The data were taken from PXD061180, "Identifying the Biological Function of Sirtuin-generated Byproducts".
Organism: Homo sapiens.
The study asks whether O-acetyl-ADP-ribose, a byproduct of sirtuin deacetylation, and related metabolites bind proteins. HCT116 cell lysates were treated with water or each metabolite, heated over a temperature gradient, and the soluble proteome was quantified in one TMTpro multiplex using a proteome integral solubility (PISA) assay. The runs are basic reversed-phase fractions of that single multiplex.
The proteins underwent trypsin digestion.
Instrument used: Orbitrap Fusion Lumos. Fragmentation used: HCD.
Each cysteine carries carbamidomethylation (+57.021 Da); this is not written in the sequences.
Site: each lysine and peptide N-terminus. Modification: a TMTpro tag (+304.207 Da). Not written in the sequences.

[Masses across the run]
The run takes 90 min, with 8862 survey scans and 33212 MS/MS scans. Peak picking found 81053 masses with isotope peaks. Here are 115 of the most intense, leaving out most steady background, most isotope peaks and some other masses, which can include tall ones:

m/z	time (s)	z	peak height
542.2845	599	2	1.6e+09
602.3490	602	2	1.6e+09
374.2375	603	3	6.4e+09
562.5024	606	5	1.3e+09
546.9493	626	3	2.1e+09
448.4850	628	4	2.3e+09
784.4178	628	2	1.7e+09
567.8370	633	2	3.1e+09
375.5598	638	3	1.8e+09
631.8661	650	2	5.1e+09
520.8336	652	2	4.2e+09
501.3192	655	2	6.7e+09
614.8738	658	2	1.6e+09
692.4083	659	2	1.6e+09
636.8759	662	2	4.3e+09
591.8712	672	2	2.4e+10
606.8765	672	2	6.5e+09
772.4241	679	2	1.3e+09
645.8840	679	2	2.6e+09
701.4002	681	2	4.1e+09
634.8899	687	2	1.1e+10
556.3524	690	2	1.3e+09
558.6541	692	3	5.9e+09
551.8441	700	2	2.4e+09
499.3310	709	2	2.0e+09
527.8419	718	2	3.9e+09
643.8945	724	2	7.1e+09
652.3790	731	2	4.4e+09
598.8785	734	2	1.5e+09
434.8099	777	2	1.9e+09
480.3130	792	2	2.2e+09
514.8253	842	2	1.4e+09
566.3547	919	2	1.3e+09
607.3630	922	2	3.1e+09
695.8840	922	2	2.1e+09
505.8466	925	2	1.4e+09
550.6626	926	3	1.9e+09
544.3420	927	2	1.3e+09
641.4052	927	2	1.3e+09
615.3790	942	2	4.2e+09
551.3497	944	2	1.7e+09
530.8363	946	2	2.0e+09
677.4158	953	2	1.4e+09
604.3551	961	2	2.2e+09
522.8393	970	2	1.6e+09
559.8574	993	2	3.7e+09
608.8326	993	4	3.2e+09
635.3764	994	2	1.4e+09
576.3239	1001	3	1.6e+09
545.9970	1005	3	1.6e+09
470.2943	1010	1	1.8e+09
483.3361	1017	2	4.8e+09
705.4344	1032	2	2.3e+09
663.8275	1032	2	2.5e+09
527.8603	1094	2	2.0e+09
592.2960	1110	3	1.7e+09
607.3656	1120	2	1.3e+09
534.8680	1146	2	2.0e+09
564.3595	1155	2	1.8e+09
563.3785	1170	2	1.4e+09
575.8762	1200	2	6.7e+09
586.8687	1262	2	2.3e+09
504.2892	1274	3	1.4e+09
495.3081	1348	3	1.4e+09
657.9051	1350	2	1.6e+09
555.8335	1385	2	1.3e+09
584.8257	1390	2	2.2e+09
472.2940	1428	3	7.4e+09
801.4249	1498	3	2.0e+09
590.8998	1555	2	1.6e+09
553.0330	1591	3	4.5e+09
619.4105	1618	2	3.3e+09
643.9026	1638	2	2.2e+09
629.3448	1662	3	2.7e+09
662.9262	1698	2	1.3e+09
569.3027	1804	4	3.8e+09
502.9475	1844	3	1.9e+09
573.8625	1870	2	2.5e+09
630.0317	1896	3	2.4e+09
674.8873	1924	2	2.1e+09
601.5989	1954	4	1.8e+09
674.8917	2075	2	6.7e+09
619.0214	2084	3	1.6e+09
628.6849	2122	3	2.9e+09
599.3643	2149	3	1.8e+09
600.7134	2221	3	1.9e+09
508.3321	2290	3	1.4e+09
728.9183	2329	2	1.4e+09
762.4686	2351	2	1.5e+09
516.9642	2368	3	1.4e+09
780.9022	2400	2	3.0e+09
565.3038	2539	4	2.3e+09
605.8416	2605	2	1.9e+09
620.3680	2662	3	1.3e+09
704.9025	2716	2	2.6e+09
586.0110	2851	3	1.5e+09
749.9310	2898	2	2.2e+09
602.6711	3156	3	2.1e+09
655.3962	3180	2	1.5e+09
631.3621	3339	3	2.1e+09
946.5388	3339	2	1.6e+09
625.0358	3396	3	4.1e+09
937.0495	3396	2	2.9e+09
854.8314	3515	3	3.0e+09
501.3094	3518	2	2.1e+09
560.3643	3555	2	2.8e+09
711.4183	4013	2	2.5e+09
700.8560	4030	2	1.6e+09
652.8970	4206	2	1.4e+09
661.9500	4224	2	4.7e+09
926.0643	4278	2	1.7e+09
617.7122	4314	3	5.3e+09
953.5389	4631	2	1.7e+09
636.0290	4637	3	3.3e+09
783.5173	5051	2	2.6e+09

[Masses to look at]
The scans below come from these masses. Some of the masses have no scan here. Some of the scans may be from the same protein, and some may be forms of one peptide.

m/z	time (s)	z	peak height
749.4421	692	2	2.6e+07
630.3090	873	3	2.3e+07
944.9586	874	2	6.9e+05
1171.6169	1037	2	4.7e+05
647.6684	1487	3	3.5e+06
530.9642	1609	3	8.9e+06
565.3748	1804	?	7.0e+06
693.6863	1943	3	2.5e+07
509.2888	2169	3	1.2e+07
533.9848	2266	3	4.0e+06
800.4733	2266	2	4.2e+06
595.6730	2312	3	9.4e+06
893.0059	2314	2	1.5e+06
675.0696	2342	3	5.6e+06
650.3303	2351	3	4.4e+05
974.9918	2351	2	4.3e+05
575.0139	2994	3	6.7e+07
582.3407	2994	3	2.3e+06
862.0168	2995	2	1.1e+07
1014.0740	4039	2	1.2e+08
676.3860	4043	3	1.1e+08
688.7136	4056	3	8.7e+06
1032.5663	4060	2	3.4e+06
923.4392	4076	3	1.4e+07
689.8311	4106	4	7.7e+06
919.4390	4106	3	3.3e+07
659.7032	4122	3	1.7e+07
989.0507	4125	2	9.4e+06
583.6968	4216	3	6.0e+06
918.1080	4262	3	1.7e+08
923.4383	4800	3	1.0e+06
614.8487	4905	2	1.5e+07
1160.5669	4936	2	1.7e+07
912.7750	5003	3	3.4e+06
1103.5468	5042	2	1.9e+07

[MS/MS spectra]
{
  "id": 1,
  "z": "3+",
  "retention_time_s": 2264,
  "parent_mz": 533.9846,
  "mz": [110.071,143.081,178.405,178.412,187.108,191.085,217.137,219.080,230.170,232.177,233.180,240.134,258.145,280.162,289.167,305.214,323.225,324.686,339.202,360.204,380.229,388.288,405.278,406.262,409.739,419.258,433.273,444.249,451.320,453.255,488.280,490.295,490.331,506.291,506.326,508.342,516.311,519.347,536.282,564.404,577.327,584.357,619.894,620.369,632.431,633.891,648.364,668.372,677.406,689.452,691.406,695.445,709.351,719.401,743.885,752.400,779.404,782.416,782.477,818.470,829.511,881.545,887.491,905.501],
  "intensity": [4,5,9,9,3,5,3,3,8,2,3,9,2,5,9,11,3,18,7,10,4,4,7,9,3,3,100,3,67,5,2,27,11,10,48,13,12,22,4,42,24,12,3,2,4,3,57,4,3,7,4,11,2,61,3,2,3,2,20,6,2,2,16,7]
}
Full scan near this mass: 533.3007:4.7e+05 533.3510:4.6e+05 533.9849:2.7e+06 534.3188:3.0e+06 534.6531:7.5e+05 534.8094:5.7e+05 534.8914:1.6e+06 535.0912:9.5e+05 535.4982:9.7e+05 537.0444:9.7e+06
Possible peptides:
* NSAAAVSMLK (prob. 99%)
Source protein: Proteasome subunit alpha type-4 (PSMA4, P25789)
Fragment assignments: {"143.081": "int AA", "187.108": "int VS", "191.085": "int SM-CO", "219.080": "int SM", "240.134": "int AVS-H2O", "258.145": "int AVS", "305.214": "intact tag", "419.258": "b1", "451.320": "y1", "488.280": "b2-H2O", "506.291": "b2", "564.404": "y2", "577.327": "b3", "620.369": "a4", "648.364": "b4", "691.406": "a5", "695.445": "y3", "719.401": "b5", "782.477": "y4", "818.470": "b6", "881.545": "y5", "887.491": "b7-H2O", "905.501": "b7"}

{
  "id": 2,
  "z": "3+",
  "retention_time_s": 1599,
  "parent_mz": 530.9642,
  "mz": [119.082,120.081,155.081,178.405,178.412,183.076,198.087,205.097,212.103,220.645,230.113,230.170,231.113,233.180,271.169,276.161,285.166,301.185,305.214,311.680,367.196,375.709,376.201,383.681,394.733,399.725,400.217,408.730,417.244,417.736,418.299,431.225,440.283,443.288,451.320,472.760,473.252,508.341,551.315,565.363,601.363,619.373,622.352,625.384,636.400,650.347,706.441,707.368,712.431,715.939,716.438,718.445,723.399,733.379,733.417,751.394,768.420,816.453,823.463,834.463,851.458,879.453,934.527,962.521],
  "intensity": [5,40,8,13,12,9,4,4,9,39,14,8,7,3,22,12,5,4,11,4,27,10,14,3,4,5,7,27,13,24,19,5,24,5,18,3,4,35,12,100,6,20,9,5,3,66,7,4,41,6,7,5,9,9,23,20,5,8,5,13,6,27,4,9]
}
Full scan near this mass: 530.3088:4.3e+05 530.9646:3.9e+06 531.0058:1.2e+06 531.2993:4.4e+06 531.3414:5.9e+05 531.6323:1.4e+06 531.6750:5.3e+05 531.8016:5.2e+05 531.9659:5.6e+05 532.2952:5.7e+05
Possible peptides:
* Q[-17.0265]AYTQFGGK (prob. 70%)
Source protein: Proteasome subunit alpha type-4 (PSMA4, P25789), if the peptide is right
Fragment assignments: {"120.081": "immonium F", "205.097": "int FG", "212.103": "int TQ-H2O", "230.113": "int TQ", "305.214": "intact tag", "451.320": "y1", "508.341": "y2", "565.363": "y3", "622.352": "a3", "650.347": "b3", "712.431": "y4", "723.399": "a4", "733.379": "b4-H2O", "751.394": "b4", "823.463": "y5-NH3", "851.458": "a5", "879.453": "b5"}

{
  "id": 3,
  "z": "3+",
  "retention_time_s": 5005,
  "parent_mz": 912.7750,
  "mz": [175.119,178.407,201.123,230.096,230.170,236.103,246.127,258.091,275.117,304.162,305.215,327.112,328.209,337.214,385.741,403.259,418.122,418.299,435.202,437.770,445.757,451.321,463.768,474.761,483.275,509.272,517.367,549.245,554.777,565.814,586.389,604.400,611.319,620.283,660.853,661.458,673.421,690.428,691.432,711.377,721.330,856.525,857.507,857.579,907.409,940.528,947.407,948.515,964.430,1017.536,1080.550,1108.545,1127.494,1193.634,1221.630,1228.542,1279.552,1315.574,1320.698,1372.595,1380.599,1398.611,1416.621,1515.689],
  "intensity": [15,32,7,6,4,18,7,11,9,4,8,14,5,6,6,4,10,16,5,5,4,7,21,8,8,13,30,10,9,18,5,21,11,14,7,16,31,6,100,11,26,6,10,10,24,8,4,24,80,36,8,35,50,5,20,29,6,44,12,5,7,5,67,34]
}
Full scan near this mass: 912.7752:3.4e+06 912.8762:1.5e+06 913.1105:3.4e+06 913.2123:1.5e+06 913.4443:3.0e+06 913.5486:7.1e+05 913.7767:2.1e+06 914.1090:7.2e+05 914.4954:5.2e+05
Possible peptides:
* LVSSPCCIVTSTYGWTANMER (prob. 99%)
Source protein: Heat shock protein HSP 90-beta (HSP90AB1, P08238)
Fragment assignments: {"175.119": "y1", "201.123": "int VT", "230.096": "int PC-CO", "258.091": "int PC", "304.162": "y2", "305.215": "intact tag", "418.122": "int PCC", "418.299": "b1", "435.202": "y3", "517.367": "b2", "549.245": "y4", "586.389": "b3-H2O", "604.400": "b3", "620.283": "y5", "673.421": "b4-H2O", "691.432": "b4", "721.330": "y6", "907.409": "y7", "947.407": "y8-NH3", "948.515": "b6", "964.430": "y8", "1080.550": "a7", "1108.545": "b7", "1127.494": "y9", "1193.634": "a8", "1221.630": "b8", "1228.542": "y10", "1315.574": "y11", "1320.698": "b9", "1398.611": "y12-H2O", "1416.621": "y12", "1515.689": "y13"}

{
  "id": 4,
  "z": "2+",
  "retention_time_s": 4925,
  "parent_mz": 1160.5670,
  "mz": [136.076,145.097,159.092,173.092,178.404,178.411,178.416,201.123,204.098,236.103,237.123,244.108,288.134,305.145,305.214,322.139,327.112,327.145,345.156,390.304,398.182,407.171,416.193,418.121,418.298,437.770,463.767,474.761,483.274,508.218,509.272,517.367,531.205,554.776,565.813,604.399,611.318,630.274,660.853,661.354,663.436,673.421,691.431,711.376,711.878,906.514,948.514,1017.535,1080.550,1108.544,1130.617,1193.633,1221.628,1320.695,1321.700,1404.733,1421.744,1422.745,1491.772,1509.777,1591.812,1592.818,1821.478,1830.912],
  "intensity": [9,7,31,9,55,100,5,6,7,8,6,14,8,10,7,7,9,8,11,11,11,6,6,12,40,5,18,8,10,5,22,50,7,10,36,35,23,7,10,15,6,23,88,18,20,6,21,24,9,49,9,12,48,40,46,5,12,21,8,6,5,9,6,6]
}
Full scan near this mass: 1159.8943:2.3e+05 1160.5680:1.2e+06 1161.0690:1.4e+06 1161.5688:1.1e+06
Relative to scan 3, this peptide measures about 416.18 Da lighter. Shared peaks include that scan's b1, b2, b3, b4, b6, b7, b8 and b9. Shifted by that mass: scan 3's y5 to 204.098 (y2 here), y6 to 305.145 (y3 here).
Possible peptides:
* LVSSPCCIVTSTYGWTAN (prob. 99%)
Source protein: Heat shock protein HSP 90-beta (HSP90AB1, P08238) (or a close relative)
Fragment assignments: {"136.076": "immonium Y", "145.097": "int TA-CO", "159.092": "immonium W", "173.092": "int TA", "201.123": "int VT", "204.098": "y2", "244.108": "int GW", "288.134": "int WT", "305.145": "y3", "305.214": "intact tag", "322.139": "int TYG", "327.145": "int GWT-H2O", "345.156": "int GWT", "390.304": "a1", "407.171": "int YGW", "416.193": "int GWTA", "418.121": "int PCC", "418.298": "b1", "508.218": "int TYGW", "517.367": "b2", "531.205": "int PCCI", "604.399": "b3", "630.274": "int PCCIV", "663.436": "a4", "673.421": "b4-H2O", "691.431": "b4", "948.514": "b6", "1080.550": "a7", "1108.544": "b7", "1193.633": "a8", "1221.628": "b8", "1320.695": "b9", "1321.700": "b9 isotope", "1421.744": "b10", "1422.745": "b10 isotope", "1591.812": "b12-H2O", "1592.818": "b12-H2O isotope"}

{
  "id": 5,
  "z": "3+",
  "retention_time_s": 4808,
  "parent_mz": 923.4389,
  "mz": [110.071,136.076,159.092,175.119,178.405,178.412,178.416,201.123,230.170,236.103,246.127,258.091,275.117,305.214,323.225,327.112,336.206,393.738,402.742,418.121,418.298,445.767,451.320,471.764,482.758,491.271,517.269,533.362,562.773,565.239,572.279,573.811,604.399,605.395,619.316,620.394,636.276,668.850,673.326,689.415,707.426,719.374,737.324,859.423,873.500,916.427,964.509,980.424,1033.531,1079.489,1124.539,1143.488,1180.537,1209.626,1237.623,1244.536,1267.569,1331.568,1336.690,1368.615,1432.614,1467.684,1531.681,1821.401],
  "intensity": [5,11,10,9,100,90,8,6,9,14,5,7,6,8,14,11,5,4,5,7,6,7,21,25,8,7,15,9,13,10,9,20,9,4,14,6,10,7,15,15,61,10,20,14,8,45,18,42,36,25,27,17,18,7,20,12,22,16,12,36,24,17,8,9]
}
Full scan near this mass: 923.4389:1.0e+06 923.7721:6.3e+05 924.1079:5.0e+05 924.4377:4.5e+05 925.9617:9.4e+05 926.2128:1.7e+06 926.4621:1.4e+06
Possible peptides: none found

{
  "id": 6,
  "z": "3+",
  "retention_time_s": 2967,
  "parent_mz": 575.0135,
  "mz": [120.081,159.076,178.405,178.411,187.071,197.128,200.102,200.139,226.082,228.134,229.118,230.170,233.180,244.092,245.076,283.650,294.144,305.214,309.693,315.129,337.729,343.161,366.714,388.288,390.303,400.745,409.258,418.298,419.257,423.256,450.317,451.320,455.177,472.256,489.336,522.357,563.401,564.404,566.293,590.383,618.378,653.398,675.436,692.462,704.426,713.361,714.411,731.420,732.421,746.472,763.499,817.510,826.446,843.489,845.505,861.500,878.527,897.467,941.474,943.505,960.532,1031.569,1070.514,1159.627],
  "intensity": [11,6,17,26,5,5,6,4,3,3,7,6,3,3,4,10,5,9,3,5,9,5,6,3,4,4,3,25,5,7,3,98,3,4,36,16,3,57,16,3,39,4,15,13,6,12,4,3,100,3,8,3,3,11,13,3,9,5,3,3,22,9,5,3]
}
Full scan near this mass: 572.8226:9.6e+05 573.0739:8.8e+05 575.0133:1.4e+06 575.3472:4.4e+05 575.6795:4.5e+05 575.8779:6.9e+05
Possible peptides:
* LAENIDAQLK (prob. 99%)
Source protein: Nuclear pore glycoprotein p62 (NUP62, P37198)
Fragment assignments: {"159.076": "int DA-CO", "187.071": "int DA", "200.102": "int AQ", "200.139": "int NI-CO", "226.082": "int EN-H2O", "228.134": "int NI", "229.118": "int ID", "244.092": "int EN", "305.214": "intact tag", "315.129": "int AEN", "343.161": "int NID", "390.303": "a1", "418.298": "b1", "451.320": "y1", "489.336": "b2", "564.404": "y2", "590.383": "a3", "618.378": "b3", "675.436": "y3-NH3", "692.462": "y3", "704.426": "a4", "714.411": "b4-H2O", "732.421": "b4", "746.472": "y4-NH3", "763.499": "y4", "817.510": "a5", "845.505": "b5", "861.500": "y5-NH3", "878.527": "y5", "943.505": "b6-NH3", "960.532": "b6", "1031.569": "b7", "1159.627": "b8"}

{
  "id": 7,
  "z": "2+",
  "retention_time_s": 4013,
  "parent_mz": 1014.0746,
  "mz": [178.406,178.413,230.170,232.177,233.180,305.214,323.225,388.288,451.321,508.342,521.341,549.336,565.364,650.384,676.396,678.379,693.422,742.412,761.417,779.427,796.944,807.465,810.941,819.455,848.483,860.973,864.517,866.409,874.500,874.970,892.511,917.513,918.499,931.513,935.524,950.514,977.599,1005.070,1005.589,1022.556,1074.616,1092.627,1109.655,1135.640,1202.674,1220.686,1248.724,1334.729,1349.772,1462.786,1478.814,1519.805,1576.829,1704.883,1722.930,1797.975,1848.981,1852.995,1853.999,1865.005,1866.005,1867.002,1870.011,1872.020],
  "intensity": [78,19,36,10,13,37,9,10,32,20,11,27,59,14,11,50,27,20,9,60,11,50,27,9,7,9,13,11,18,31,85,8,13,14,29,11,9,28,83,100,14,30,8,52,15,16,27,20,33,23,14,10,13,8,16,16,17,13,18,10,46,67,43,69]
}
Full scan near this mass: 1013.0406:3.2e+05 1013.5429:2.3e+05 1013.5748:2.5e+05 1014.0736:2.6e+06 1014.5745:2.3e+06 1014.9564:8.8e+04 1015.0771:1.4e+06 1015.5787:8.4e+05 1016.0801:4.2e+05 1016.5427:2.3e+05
Possible peptides:
* PFETLLSQNQGGK (prob. 99%)
Source protein: Glutathione S-transferase P (GSTP1, P09211)
Fragment assignments: {"305.214": "intact tag", "451.321": "y1", "508.342": "y2", "521.341": "a2", "549.336": "b2", "565.364": "y3", "650.384": "a3", "676.396": "y4-NH3", "678.379": "b3", "693.422": "y4", "761.417": "b4-H2O", "779.427": "b4", "807.465": "y5", "864.517": "a5", "874.500": "b5-H2O", "892.511": "b5", "918.499": "y6-NH3", "935.524": "y6", "977.599": "a6", "1005.070": "precursor-H2O++", "1005.589": "b6", "1022.556": "y7", "1074.616": "b7-H2O", "1092.627": "b7", "1135.640": "y8", "1202.674": "b8-H2O", "1220.686": "b8", "1248.724": "y9", "1334.729": "b9", "1349.772": "y10", "1462.786": "b10", "1478.814": "y11", "1519.805": "b11", "1576.829": "b12"}

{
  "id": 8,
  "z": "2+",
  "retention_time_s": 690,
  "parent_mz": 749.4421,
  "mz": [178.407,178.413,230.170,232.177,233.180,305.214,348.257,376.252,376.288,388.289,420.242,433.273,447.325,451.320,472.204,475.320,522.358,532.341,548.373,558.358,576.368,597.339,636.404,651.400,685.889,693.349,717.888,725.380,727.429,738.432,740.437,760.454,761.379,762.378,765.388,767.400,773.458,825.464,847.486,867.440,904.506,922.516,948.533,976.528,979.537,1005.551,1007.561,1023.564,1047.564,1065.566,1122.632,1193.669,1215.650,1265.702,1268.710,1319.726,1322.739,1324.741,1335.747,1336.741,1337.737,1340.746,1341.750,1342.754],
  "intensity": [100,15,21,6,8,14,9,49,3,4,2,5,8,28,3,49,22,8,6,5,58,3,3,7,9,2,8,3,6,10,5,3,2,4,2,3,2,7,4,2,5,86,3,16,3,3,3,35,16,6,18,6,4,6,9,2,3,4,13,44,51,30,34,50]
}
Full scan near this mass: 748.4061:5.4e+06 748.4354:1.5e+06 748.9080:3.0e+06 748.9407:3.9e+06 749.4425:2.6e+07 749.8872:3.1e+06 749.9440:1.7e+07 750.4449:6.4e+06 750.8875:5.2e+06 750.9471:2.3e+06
Possible peptides:
* AVTPSSEAK (prob. 99%)
Source protein: Ataxin-2 (ATXN2, Q99700)
Fragment assignments: {"305.214": "intact tag", "348.257": "a1", "376.252": "b1", "447.325": "a2", "451.320": "y1", "472.204": "int PSSEA", "475.320": "b2", "522.358": "y2", "548.373": "a3", "558.358": "b3-H2O", "576.368": "b3", "651.400": "y3", "738.432": "y4", "740.437": "precursor-H2O++", "760.454": "b5", "825.464": "y5", "847.486": "b6", "904.506": "y6-H2O", "922.516": "y6", "948.533": "a7", "976.528": "b7", "1005.551": "y7-H2O", "1023.564": "y7", "1047.564": "b8", "1122.632": "y8"}

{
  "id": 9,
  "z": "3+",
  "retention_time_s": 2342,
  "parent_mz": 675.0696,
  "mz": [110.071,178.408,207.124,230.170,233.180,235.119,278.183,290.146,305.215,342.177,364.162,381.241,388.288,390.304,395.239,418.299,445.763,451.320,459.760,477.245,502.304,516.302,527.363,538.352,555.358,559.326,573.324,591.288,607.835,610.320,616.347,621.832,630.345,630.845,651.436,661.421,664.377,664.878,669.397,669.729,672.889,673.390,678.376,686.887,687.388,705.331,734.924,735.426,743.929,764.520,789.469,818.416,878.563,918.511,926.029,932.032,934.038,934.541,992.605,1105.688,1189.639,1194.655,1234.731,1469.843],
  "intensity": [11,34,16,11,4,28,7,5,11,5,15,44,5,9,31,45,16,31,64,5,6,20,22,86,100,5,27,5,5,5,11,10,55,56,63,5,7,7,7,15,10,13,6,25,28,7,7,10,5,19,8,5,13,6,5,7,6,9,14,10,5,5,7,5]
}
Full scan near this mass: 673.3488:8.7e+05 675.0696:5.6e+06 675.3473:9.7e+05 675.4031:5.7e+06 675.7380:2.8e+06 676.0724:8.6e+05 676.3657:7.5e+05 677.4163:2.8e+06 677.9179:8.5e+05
Possible peptides:
* LHPHELNNLLSK (prob. 99%)
Source protein: TATA-binding protein-associated factor 172 (BTAF1, O14981)
Fragment assignments: {"110.071": "immonium H", "207.124": "int HP-CO", "235.119": "int HP", "278.183": "b2++", "305.215": "intact tag", "342.177": "int LNN", "364.162": "int PHE", "390.304": "a1", "395.239": "b4++", "418.299": "b1", "451.320": "y1", "459.760": "b5++", "477.245": "int PHEL", "516.302": "b6++", "527.363": "a2", "538.352": "y2", "555.358": "b2", "573.324": "b7++", "591.288": "int PHELN", "621.832": "b8-NH3++", "630.345": "b8++", "630.845": "b8++ isotope", "651.436": "y3", "669.397": "precursor-NH3+++", "669.729": "precursor-NH3+++ isotope", "678.376": "b9-NH3++", "686.887": "b9++", "687.388": "b9++ isotope", "705.331": "int PHELNN", "734.924": "y10++", "735.426": "y10++ isotope", "764.520": "y4", "789.469": "b4", "878.563": "y5", "918.511": "b5", "992.605": "y6", "1105.688": "y7", "1234.731": "y8"}

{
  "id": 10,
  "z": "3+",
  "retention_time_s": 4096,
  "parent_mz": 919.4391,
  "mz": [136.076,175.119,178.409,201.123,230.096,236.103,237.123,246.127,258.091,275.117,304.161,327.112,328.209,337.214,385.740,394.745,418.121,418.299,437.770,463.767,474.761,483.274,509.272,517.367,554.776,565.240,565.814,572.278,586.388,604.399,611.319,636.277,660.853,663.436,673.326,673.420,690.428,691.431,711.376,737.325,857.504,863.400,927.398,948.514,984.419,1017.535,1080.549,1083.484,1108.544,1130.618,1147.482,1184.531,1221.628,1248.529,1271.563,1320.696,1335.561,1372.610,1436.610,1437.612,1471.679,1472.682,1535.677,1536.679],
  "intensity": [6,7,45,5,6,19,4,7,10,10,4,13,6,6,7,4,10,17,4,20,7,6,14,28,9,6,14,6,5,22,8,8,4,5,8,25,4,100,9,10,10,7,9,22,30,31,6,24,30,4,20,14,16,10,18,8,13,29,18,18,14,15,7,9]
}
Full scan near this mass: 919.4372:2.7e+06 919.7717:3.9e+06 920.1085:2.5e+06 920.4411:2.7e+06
Against scan 3, the neutral mass is about 19.99 Da heavier. The peaks in common include scan 3's b3, b4, b6, b7, b8, b9, y1 and y2. Shifted by that mass: scan 3's y7 to 927.398, y8 to 984.419, y9 to 1147.482, y10 to 1248.529, y11 to 1335.561.
Possible peptides:
* LVSSPCCIVTSTYGW[+3.9949]TANM[+15.9949]ER (prob. 90%)
Source protein: Heat shock protein HSP 90-beta (HSP90AB1, P08238)
Fragment assignments: {"136.076": "immonium Y", "175.119": "y1", "201.123": "int VT", "230.096": "int PC-CO", "258.091": "int PC", "304.161": "y2", "418.121": "int PCC", "418.299": "b1", "517.367": "b2", "565.240": "y4", "572.278": "y5-CH4SO", "586.388": "b3-H2O", "604.399": "b3", "636.277": "y5", "663.436": "a4", "673.326": "y6-CH4SO", "673.420": "b4-H2O", "691.431": "b4", "737.325": "y6", "863.400": "y7-CH4SO", "927.398": "y7", "948.514": "b6", "984.419": "y8", "1080.549": "a7", "1083.484": "y9-CH4SO", "1108.544": "b7", "1147.482": "y9", "1184.531": "y10-CH4SO", "1221.628": "b8", "1248.529": "y10", "1271.563": "y11-CH4SO", "1320.696": "b9", "1335.561": "y11", "1372.610": "y12-CH4SO", "1436.610": "y12", "1437.612": "y12 isotope", "1471.679": "y13-CH4SO", "1472.682": "y13-CH4SO isotope", "1535.677": "y13", "1536.679": "y13 isotope"}

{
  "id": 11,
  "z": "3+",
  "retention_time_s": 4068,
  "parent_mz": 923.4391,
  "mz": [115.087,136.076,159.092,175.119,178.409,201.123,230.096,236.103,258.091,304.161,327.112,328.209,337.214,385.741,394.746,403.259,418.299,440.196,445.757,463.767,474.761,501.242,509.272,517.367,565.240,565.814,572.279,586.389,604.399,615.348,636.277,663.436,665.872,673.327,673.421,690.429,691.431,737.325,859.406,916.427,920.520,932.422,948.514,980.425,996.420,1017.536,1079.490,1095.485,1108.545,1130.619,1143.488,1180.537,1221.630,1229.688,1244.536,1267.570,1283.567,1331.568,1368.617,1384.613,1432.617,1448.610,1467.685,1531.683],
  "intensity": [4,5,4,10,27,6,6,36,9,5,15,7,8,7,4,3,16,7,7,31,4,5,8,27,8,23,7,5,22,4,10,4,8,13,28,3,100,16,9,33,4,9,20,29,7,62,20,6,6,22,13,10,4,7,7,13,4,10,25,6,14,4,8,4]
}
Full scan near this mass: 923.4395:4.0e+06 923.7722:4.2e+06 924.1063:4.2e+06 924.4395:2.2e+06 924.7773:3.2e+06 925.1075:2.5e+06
Possible peptides: not identified

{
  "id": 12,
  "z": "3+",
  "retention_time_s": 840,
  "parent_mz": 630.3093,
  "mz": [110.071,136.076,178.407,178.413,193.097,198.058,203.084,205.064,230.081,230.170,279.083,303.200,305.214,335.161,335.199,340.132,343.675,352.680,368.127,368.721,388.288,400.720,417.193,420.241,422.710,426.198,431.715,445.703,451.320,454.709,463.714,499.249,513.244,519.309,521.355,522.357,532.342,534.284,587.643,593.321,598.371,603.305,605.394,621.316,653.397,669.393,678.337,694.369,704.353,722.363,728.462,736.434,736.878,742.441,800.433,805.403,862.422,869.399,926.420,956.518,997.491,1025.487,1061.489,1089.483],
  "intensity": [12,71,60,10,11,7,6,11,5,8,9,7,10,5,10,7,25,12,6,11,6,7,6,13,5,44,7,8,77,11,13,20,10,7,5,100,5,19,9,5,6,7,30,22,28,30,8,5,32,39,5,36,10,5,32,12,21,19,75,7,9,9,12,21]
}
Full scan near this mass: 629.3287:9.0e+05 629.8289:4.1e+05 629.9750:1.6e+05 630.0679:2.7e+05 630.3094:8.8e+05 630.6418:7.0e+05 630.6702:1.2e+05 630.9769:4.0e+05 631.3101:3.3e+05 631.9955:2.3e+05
Possible peptides:
* DNSTM[+15.9949]GYMM[+15.9949]AK (prob. 85%)
* DNSTM[+15.9949]GYM[+15.9949]MAK (prob. 15%)
Same sequence; the site is what is uncertain.
Source protein: Heat shock protein HSP 90-beta (HSP90AB1, P08238) (or a close relative)
Fragment assignments (top candidate): {"136.076": "immonium Y", "205.064": "int M[+15.9949]G", "279.083": "int MM[+15.9949]", "303.200": "y3-CH4SO++", "305.214": "intact tag", "335.199": "y3++", "368.127": "int M[+15.9949]GY", "368.721": "y4-CH4SO++", "400.720": "y4++", "420.241": "b1", "451.320": "y1", "522.357": "y2", "534.284": "b2", "593.321": "a3", "603.305": "b3-H2O", "605.394": "y3-CH4SO", "621.316": "b3", "669.393": "y3", "694.369": "a4", "704.353": "b4-H2O", "722.363": "b4", "736.434": "y4-CH4SO", "800.433": "y4", "805.403": "b5-CH4SO", "862.422": "b6-CH4SO", "869.399": "b5", "926.420": "b6", "956.518": "y6-CH4SO", "1025.487": "b7-CH4SO", "1061.489": "a7", "1089.483": "b7"}

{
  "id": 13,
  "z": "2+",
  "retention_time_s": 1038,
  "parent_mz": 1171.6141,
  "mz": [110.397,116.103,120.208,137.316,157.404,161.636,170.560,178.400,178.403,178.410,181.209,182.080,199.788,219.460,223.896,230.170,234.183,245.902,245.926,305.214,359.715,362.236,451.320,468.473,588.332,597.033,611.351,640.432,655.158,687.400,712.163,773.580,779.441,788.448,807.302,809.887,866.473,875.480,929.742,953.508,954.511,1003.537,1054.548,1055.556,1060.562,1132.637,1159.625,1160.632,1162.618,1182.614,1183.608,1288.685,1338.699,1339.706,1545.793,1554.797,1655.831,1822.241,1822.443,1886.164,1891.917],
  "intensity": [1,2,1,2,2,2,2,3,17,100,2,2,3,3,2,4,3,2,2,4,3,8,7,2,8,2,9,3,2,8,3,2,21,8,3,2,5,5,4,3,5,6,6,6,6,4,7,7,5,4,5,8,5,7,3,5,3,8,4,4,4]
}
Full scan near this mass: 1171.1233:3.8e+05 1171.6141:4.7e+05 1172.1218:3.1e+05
Possible peptides:
* GPEVTSQGVQ[+0.9840]TSSPACK (prob. 98%)
Source protein: Ataxin-2 (ATXN2, Q99700)
Fragment assignments: {"305.214": "intact tag", "362.236": "b1", "451.320": "y1", "588.332": "b3", "611.351": "y2", "687.400": "b4", "779.441": "y4", "788.448": "b5", "866.473": "y5", "875.480": "b6", "953.508": "y6", "1003.537": "b7", "1054.548": "y7", "1055.556": "y7 isotope", "1060.562": "b8", "1159.625": "b9", "1160.632": "b9 isotope", "1162.618": "precursor-H2O++", "1183.608": "y8", "1288.685": "b10", "1655.831": "y13", "1891.917": "b16"}

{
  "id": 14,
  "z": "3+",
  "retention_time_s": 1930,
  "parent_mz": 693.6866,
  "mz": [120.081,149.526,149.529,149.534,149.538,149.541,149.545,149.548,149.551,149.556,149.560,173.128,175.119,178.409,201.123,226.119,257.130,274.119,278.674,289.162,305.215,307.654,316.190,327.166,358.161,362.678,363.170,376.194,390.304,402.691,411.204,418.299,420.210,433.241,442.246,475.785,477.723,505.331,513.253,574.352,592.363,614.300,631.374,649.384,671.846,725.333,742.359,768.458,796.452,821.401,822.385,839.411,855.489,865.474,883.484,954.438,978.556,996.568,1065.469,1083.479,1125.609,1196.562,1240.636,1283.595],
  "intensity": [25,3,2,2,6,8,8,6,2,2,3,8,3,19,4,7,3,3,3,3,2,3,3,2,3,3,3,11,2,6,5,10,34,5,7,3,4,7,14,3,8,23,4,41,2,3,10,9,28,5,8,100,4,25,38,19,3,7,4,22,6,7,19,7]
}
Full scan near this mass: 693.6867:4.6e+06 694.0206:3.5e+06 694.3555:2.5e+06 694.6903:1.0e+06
Possible peptides:
* LSSGFSLEDPQTHSNR (prob. 99%)
Source protein: Heat shock protein HSP 90-beta (HSP90AB1, P08238)
Fragment assignments: {"120.081": "immonium F", "173.128": "int SL-CO", "175.119": "y1", "201.123": "int SL", "226.119": "int PQ", "257.130": "y4++", "289.162": "y2", "305.215": "intact tag", "307.654": "y5++", "327.166": "int PQT", "358.161": "int LED", "362.678": "y6-H2O++", "363.170": "y6-NH3++", "376.194": "y3", "390.304": "a1", "411.204": "y7-H2O++", "418.299": "b1", "420.210": "y7++", "477.723": "y8++", "505.331": "b2", "513.253": "y4", "574.352": "b3-H2O", "592.363": "b3", "614.300": "y5", "631.374": "b4-H2O", "649.384": "b4", "725.333": "y6-NH3", "742.359": "y6", "768.458": "a5", "796.452": "b5", "821.401": "y7-H2O", "822.385": "y7-NH3", "839.411": "y7", "855.489": "a6", "865.474": "b6-H2O", "883.484": "b6", "954.438": "y8", "978.556": "b7-H2O", "996.568": "b7", "1065.469": "y9-H2O", "1083.479": "y9", "1125.609": "b8", "1196.562": "y10", "1240.636": "b9", "1283.595": "y11"}

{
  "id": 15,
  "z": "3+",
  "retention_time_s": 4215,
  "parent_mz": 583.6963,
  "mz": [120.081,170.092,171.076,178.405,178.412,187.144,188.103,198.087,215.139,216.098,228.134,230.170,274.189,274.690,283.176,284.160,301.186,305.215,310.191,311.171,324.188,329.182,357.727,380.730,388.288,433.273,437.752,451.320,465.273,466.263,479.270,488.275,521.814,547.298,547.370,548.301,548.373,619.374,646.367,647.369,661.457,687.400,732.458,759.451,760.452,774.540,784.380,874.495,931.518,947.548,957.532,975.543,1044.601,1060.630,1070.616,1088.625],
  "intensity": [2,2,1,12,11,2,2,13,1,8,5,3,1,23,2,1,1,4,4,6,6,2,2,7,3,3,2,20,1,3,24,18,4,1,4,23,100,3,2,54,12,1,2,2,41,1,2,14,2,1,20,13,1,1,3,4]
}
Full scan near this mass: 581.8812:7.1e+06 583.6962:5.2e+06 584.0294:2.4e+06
Possible peptides:
* QDVINTLLPK (prob. 99%)
Source protein: TATA-binding protein-associated factor 172 (BTAF1, O14981)
Fragment assignments: {"187.144": "int TL-CO", "188.103": "int NT-CO", "198.087": "int NT-H2O", "215.139": "int TL", "216.098": "int NT", "228.134": "int IN", "274.690": "y2++", "305.215": "intact tag", "311.171": "int INT-H2O", "329.182": "int INT", "433.273": "b1", "451.320": "y1", "548.301": "b2", "548.373": "y2", "619.374": "a3", "647.369": "b3", "661.457": "y3", "732.458": "a4", "760.452": "b4", "774.540": "y4", "874.495": "b5", "947.548": "a6", "957.532": "b6-H2O", "975.543": "b6", "1060.630": "a7", "1070.616": "b7-H2O", "1088.625": "b7"}

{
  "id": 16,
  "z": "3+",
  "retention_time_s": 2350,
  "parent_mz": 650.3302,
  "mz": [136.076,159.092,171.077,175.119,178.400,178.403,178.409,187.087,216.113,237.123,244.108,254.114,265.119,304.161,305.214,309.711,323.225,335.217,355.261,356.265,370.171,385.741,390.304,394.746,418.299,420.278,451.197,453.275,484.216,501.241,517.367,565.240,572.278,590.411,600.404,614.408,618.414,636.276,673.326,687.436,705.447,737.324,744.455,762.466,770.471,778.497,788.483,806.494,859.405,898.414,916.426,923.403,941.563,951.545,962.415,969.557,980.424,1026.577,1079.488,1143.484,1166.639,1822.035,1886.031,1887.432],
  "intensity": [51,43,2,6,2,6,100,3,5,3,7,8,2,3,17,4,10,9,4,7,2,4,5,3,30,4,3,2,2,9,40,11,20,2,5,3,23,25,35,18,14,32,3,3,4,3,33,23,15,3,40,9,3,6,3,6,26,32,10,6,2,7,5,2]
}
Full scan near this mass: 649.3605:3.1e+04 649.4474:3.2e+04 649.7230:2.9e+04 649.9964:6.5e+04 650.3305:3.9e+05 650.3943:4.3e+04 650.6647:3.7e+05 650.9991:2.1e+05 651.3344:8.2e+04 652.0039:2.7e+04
Against scan 3, this peptide measures about 787.33 Da lighter. Shared peaks include that scan's b1, b2, y1 and y2.
Possible peptides:
* IVTSTYGWTANM[+15.9949]ER (prob. 99%)
Source protein: Heat shock protein HSP 90-beta (HSP90AB1, P08238) (or a close relative)
Fragment assignments: {"136.076": "immonium Y", "159.092": "immonium W", "175.119": "y1", "216.113": "int GW-CO", "237.123": "int TY-CO", "244.108": "int GW", "265.119": "int TY", "304.161": "y2", "305.214": "intact tag", "390.304": "a1", "418.299": "b1", "451.197": "y3", "501.241": "y4-CH4SO", "517.367": "b2", "565.240": "y4", "572.278": "y5-CH4SO", "600.404": "b3-H2O", "618.414": "b3", "636.276": "y5", "673.326": "y6-CH4SO", "687.436": "b4-H2O", "705.447": "b4", "737.324": "y6", "778.497": "a5", "788.483": "b5-H2O", "806.494": "b5", "859.405": "y7-CH4SO", "916.426": "y8-CH4SO", "923.403": "y7", "941.563": "a6", "951.545": "b6-H2O", "962.415": "y8-H2O", "969.557": "b6", "980.424": "y8", "1026.577": "b7", "1079.488": "y9-CH4SO", "1143.484": "y9"}

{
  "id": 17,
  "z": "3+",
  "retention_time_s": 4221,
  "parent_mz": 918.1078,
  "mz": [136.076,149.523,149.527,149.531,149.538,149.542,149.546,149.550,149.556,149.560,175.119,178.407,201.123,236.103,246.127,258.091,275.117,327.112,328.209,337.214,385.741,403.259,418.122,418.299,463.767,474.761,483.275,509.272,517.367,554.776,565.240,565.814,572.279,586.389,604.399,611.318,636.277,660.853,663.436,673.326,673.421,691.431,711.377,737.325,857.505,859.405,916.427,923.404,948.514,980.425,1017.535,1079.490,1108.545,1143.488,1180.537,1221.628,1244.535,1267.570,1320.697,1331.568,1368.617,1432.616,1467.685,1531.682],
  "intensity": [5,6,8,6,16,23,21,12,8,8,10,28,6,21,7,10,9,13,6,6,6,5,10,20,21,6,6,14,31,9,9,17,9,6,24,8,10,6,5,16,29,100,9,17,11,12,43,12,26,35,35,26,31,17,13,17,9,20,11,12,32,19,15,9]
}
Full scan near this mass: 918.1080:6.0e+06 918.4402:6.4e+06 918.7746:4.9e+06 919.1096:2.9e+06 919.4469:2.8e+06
Against scan 10, the neutral mass is about 3.99 Da lighter. Shared peaks include scan 10's b6, b7, b8, b9, y1, y4, y5 and y6. Moved by the same mass: that scan's y7 to 923.404, y8 to 980.425, y9 to 1143.488, y10 to 1244.535, y11 to 1331.568.
Possible peptides:
* LVSSPCCIVTSTYGWTANM[+15.9949]ER (prob. 99%)
Source protein: Heat shock protein HSP 90-beta (HSP90AB1, P08238)
Fragment assignments: {"136.076": "immonium Y", "175.119": "y1", "201.123": "int VT", "258.091": "int PC", "418.122": "int PCC", "418.299": "b1", "517.367": "b2", "565.240": "y4", "572.279": "y5-CH4SO", "586.389": "b3-H2O", "604.399": "b3", "636.277": "y5", "663.436": "a4", "673.326": "y6-CH4SO", "673.421": "b4-H2O", "691.431": "b4", "737.325": "y6", "859.405": "y7-CH4SO", "916.427": "y8-CH4SO", "923.404": "y7", "948.514": "b6", "980.425": "y8", "1079.490": "y9-CH4SO", "1108.545": "b7", "1143.488": "y9", "1180.537": "y10-CH4SO", "1221.628": "b8", "1244.535": "y10", "1267.570": "y11-CH4SO", "1320.697": "b9", "1331.568": "y11", "1368.617": "y12-CH4SO", "1432.616": "y12", "1467.685": "y13-CH4SO", "1531.682": "y13"}

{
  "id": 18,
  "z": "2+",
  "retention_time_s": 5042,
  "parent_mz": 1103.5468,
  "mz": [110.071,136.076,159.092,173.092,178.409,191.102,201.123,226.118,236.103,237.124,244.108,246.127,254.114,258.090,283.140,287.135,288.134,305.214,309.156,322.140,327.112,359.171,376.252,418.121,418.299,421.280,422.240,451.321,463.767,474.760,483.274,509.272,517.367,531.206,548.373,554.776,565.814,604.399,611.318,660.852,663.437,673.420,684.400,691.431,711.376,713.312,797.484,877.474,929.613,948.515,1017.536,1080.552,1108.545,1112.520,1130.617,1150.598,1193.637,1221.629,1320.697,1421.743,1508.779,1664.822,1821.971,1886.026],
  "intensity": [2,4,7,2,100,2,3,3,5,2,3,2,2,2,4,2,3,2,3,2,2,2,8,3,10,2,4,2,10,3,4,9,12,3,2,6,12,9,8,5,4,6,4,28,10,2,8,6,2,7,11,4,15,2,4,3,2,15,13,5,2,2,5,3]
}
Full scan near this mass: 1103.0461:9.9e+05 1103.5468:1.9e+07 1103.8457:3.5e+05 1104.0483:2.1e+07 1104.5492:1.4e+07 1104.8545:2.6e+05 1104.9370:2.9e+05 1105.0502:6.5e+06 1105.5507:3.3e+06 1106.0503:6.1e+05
Compared with scan 4, this peptide measures about 114.04 Da lighter. Recurring here: scan 4's b2, b3, b4, b6, b7, b8, b9 and b10. Moved by the same mass: that scan's y3 to 191.102 (y2 here).
Possible peptides:
* LVSSPCCIVTSTYGWTA (prob. 99%)
Source protein: Heat shock protein HSP 90-beta (HSP90AB1, P08238) (or a close relative)
Fragment assignments: {"136.076": "immonium Y", "159.092": "immonium W", "173.092": "y2-H2O", "191.102": "y2", "305.214": "intact tag", "322.140": "int TYG", "359.171": "y3-H2O", "418.121": "int PCC", "418.299": "b1", "517.367": "b2", "531.206": "int PCCI", "604.399": "b3", "663.437": "a4", "673.420": "b4-H2O", "691.431": "b4", "948.515": "b6", "1080.552": "a7", "1108.545": "b7", "1193.637": "a8", "1221.629": "b8", "1320.697": "b9", "1421.743": "b10", "1508.779": "b11"}

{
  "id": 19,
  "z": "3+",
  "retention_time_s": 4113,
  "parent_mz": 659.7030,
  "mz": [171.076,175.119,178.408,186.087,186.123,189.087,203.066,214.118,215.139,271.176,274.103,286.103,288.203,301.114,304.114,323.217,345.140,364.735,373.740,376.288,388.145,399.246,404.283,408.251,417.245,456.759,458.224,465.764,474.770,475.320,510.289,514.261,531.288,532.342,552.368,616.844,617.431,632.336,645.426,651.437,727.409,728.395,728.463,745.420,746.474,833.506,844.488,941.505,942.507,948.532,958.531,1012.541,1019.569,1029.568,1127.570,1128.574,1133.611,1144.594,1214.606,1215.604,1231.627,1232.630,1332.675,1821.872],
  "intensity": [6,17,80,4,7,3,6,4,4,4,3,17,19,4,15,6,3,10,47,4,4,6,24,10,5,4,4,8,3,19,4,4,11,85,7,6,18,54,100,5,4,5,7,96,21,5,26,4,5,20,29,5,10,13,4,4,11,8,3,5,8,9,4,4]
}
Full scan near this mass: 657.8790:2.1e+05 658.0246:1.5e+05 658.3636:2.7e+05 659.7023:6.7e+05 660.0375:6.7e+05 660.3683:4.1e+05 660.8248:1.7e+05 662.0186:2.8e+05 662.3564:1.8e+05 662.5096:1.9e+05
Possible peptides:
* VAGITSDANVLTNELR (prob. 99%)
Source protein: Proteasome subunit alpha type-4 (PSMA4, P25789)
Fragment assignments: {"171.076": "int TS-H2O", "175.119": "y1", "186.087": "int AN", "186.123": "int NV-CO", "189.087": "int TS", "203.066": "int SD", "214.118": "int NV", "215.139": "int IT", "271.176": "y2-NH3", "274.103": "int SDA", "286.103": "int TSD-H2O", "288.203": "y2", "301.114": "int DAN", "304.114": "int TSD", "345.140": "int TNE", "376.288": "a1", "388.145": "int SDAN", "404.283": "b1", "417.245": "y3", "458.224": "int LTNE", "475.320": "b2", "514.261": "y4-NH3", "531.288": "y4", "532.342": "b3", "617.431": "a4", "632.336": "y5", "645.426": "b4", "727.409": "y6-H2O", "728.395": "y6-NH3", "728.463": "b5-H2O", "745.420": "y6", "746.474": "b5", "833.506": "b6", "844.488": "y7", "941.505": "y8-NH3", "942.507": "y8-NH3 isotope", "948.532": "b7", "958.531": "y8", "1012.541": "y9-NH3", "1019.569": "b8", "1029.568": "y9", "1127.570": "y10-NH3", "1128.574": "y10-NH3 isotope", "1133.611": "b9", "1144.594": "y10", "1214.606": "y11-NH3", "1231.627": "y11", "1232.630": "y11 isotope", "1332.675": "y12"}

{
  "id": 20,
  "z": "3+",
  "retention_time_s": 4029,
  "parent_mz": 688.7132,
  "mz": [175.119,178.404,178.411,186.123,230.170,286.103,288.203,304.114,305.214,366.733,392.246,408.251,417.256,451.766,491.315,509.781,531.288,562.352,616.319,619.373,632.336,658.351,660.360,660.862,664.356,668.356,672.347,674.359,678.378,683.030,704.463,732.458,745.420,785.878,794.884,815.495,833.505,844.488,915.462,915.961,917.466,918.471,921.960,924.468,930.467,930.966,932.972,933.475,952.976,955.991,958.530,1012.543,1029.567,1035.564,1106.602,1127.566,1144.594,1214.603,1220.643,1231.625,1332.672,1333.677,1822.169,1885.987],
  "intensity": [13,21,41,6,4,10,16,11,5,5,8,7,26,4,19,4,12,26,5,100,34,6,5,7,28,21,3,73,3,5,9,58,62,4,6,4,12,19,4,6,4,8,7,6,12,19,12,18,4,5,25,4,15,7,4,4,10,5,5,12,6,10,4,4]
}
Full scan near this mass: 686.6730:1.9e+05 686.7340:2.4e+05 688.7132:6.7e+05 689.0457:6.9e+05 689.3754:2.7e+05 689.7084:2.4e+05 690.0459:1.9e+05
Against scan 19, this peptide measures about 87.03 Da heavier. Shared peaks include that scan's y5, y6, y7, y8, y9, y10, y11 and y12. Moved by the same mass: scan 19's b1 to 491.315 (b2 here), b2 to 562.352 (b3 here), b3 to 619.373 (b4 here), b4 to 732.458 (b5 here), b5 to 833.505 (b6 here).
Possible peptides:
* SVAGITSDANVLTNELR (prob. 99%)
Source protein: Proteasome subunit alpha type-4 (PSMA4, P25789)
Fragment assignments: {"175.119": "y1", "286.103": "int TSD-H2O", "288.203": "y2", "304.114": "int TSD", "305.214": "intact tag", "392.246": "b1", "491.315": "b2", "531.288": "y4", "562.352": "b3", "616.319": "y11++", "619.373": "b4", "632.336": "y5", "704.463": "a5", "732.458": "b5", "745.420": "y6", "815.495": "b6-H2O", "833.505": "b6", "844.488": "y7", "958.530": "y8", "1012.543": "y9-NH3", "1029.567": "y9", "1035.564": "b8", "1106.602": "b9", "1127.566": "y10-NH3", "1144.594": "y10", "1214.603": "y11-NH3", "1220.643": "b10", "1231.625": "y11", "1332.672": "y12", "1333.677": "y12 isotope"}

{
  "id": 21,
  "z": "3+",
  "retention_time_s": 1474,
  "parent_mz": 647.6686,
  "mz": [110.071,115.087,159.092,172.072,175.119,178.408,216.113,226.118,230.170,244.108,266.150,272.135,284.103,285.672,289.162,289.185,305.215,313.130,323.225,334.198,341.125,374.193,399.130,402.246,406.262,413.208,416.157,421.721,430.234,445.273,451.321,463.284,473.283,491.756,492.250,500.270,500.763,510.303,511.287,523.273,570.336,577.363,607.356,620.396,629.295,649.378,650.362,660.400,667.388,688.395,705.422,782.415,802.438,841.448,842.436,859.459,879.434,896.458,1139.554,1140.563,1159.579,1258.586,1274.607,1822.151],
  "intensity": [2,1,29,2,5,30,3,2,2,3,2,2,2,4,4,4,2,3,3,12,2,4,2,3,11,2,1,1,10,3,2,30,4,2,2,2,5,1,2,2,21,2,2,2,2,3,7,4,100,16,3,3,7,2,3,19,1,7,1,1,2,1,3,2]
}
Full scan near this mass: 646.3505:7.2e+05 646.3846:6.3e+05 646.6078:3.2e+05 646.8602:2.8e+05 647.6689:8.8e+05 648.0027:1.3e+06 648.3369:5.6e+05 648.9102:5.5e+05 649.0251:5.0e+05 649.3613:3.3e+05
Possible peptides:
* TGPQNGWNDPPALNR (prob. 99%)
Source protein: Protein transport protein Sec31A (SEC31A, O94979)
Fragment assignments: {"159.092": "immonium W", "172.072": "int NG", "175.119": "y1", "216.113": "int GW-CO", "226.118": "int PQ", "244.108": "int GW", "266.150": "int PPA", "272.135": "y2-NH3", "285.672": "y5++", "289.162": "y2", "305.215": "intact tag", "334.198": "y6++", "402.246": "y3", "406.262": "b1", "416.157": "int WND", "445.273": "b2-H2O", "463.284": "b2", "473.283": "y4", "570.336": "y5", "650.362": "y6-NH3", "660.400": "a4", "667.388": "y6", "688.395": "b4", "782.415": "y7", "802.438": "b5", "841.448": "b6-H2O", "842.436": "b6-NH3", "859.459": "b6", "879.434": "y8-NH3", "896.458": "y8", "1139.554": "y10", "1140.563": "y10 isotope", "1159.579": "b8", "1274.607": "b9"}

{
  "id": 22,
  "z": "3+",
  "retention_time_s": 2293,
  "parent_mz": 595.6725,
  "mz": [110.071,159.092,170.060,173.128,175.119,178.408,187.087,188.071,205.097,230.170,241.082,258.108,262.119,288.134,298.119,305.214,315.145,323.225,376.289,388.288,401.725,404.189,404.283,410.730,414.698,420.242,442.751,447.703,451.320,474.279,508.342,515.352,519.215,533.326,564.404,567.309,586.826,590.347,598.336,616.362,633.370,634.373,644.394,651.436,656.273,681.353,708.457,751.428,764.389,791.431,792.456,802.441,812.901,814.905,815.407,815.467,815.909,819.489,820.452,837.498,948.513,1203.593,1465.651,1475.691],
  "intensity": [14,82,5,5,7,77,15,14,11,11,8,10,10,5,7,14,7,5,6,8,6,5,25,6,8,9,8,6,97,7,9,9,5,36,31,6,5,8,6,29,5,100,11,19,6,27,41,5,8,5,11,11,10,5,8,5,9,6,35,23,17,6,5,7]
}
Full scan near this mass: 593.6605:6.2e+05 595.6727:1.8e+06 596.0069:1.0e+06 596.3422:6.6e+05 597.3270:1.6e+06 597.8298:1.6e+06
Possible peptides:
* VETWQEGSLK (prob. 99%)
Source protein: Glutathione S-transferase P (GSTP1, P09211)
Fragment assignments: {"159.092": "immonium W", "258.108": "int QE", "288.134": "int TW", "305.214": "intact tag", "315.145": "int WQ", "376.289": "a1", "404.283": "b1", "451.320": "y1", "474.279": "y6-H2O++", "533.326": "b2", "564.404": "y2", "616.362": "b3-H2O", "634.373": "b3", "651.436": "y3", "708.457": "y4", "792.456": "a4", "802.441": "b4-H2O", "819.489": "y5-H2O", "820.452": "b4", "837.498": "y5", "948.513": "b5", "1203.593": "b8-H2O"}

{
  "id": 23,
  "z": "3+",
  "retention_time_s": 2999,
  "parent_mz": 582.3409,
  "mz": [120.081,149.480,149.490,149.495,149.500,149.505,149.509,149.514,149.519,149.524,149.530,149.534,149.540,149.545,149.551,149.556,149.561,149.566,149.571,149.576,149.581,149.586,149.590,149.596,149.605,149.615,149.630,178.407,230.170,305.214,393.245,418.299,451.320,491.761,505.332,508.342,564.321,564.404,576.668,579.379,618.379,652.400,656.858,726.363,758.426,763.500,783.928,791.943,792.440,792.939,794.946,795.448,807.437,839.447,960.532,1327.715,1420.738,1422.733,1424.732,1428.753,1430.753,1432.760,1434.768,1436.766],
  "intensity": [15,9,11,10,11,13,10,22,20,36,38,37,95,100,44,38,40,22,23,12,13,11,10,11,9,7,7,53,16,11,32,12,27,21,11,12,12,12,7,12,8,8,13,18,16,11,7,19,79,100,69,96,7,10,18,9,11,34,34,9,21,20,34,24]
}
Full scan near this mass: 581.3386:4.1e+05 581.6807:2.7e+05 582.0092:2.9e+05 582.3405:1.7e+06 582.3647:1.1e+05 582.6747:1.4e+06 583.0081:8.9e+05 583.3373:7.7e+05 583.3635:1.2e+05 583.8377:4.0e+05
Possible peptides:
* LAENIDAQLK, carrying a sodium ion in place of a proton (+21.982 Da) at an undetermined site (prob. 40%)
Source protein: Nuclear pore glycoprotein p62 (NUP62, P37198), if the peptide is right
Fragment assignments: {"305.214": "intact tag", "418.299": "b1", "451.320": "y1", "564.321": "y7++", "564.404": "y2", "576.668": "precursor-NH3+++", "618.379": "b3", "763.500": "y4", "1327.715": "y9"}

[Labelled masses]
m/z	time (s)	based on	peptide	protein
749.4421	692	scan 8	AVTPSSEAK	ATXN2
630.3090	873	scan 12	DNSTM[+15.9949]GYMM[+15.9949]AK (site uncertain)	HSP90AB1 (or a close relative)
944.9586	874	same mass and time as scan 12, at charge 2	DNSTM[+15.9949]GYMM[+15.9949]AK (site uncertain)	HSP90AB1 (or a close relative)
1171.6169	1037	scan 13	GPEVTSQGVQ[+0.9840]TSSPACK	ATXN2
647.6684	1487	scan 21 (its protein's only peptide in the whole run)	TGPQNGWNDPPALNR	SEC31A (rests on one peptide)
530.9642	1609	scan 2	Q[-17.0265]AYTQFGGK (uncertain)	PSMA4, if the peptide is right
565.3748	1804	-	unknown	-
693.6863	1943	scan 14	LSSGFSLEDPQTHSNR	HSP90AB1
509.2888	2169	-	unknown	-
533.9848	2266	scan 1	NSAAAVSMLK	PSMA4
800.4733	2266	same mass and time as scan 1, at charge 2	NSAAAVSMLK	PSMA4
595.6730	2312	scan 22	VETWQEGSLK	GSTP1
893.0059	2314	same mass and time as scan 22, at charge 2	VETWQEGSLK	GSTP1
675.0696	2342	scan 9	LHPHELNNLLSK	BTAF1
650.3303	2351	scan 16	IVTSTYGWTANM[+15.9949]ER	HSP90AB1 (or a close relative)
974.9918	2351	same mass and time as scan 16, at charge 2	IVTSTYGWTANM[+15.9949]ER	HSP90AB1 (or a close relative)
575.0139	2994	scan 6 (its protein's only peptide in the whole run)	LAENIDAQLK	NUP62 (rests on one peptide)
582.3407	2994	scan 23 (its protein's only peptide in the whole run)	LAENIDAQLK with a sodium ion in place of a proton (+21.982 Da) (unlocalised) (only a guess)	NUP62, if the peptide is right (rests on one peptide)
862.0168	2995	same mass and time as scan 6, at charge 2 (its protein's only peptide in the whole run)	LAENIDAQLK	NUP62 (rests on one peptide)
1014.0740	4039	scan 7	PFETLLSQNQGGK	GSTP1
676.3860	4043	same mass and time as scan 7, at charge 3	PFETLLSQNQGGK	GSTP1
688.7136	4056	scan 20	SVAGITSDANVLTNELR	PSMA4
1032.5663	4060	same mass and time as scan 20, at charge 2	SVAGITSDANVLTNELR	PSMA4
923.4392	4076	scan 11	unknown	-
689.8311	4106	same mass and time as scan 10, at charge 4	LVSSPCCIVTSTYGW[+3.9949]TANM[+15.9949]ER	HSP90AB1
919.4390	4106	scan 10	LVSSPCCIVTSTYGW[+3.9949]TANM[+15.9949]ER	HSP90AB1
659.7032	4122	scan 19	VAGITSDANVLTNELR	PSMA4
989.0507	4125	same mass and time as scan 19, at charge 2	VAGITSDANVLTNELR	PSMA4
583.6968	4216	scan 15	QDVINTLLPK	BTAF1
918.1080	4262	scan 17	LVSSPCCIVTSTYGWTANM[+15.9949]ER	HSP90AB1
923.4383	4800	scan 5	unknown	-
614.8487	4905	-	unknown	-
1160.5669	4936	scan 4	LVSSPCCIVTSTYGWTAN	HSP90AB1 (or a close relative)
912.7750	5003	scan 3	LVSSPCCIVTSTYGWTANMER	HSP90AB1
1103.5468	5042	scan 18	LVSSPCCIVTSTYGWTA	HSP90AB1 (or a close relative)

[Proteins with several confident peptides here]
- Scans 1, 19 and 20: 3 peptides of Proteasome subunit alpha type-4 (PSMA4, P25789). These scans cover residues 75-91 and 167-176 of its 261 residues. Scan 2 may belong here too.
- Scans 3, 4, 10, 12, 14, 16, 17 and 18: 6 peptides of Heat shock protein HSP 90-beta (HSP90AB1, P08238). These scans cover residues 584-604, 613-623 and 664-679 of its 724 residues. 4 of the peptides could also come from a close relative.
- Scans 7 and 22: 2 peptides of Glutathione S-transferase P (GSTP1, P09211). These scans cover residues 36-45 and 129-141 of its 210 residues.
- Scans 8 and 13: 2 peptides of Ataxin-2 (ATXN2, Q99700). These scans cover residues 739-747 and 877-893 of its 1313 residues.
- Scans 9 and 15: 2 peptides of TATA-binding protein-associated factor 172 (BTAF1, O14981). These scans cover residues 35-46 and 421-430 of its 1849 residues.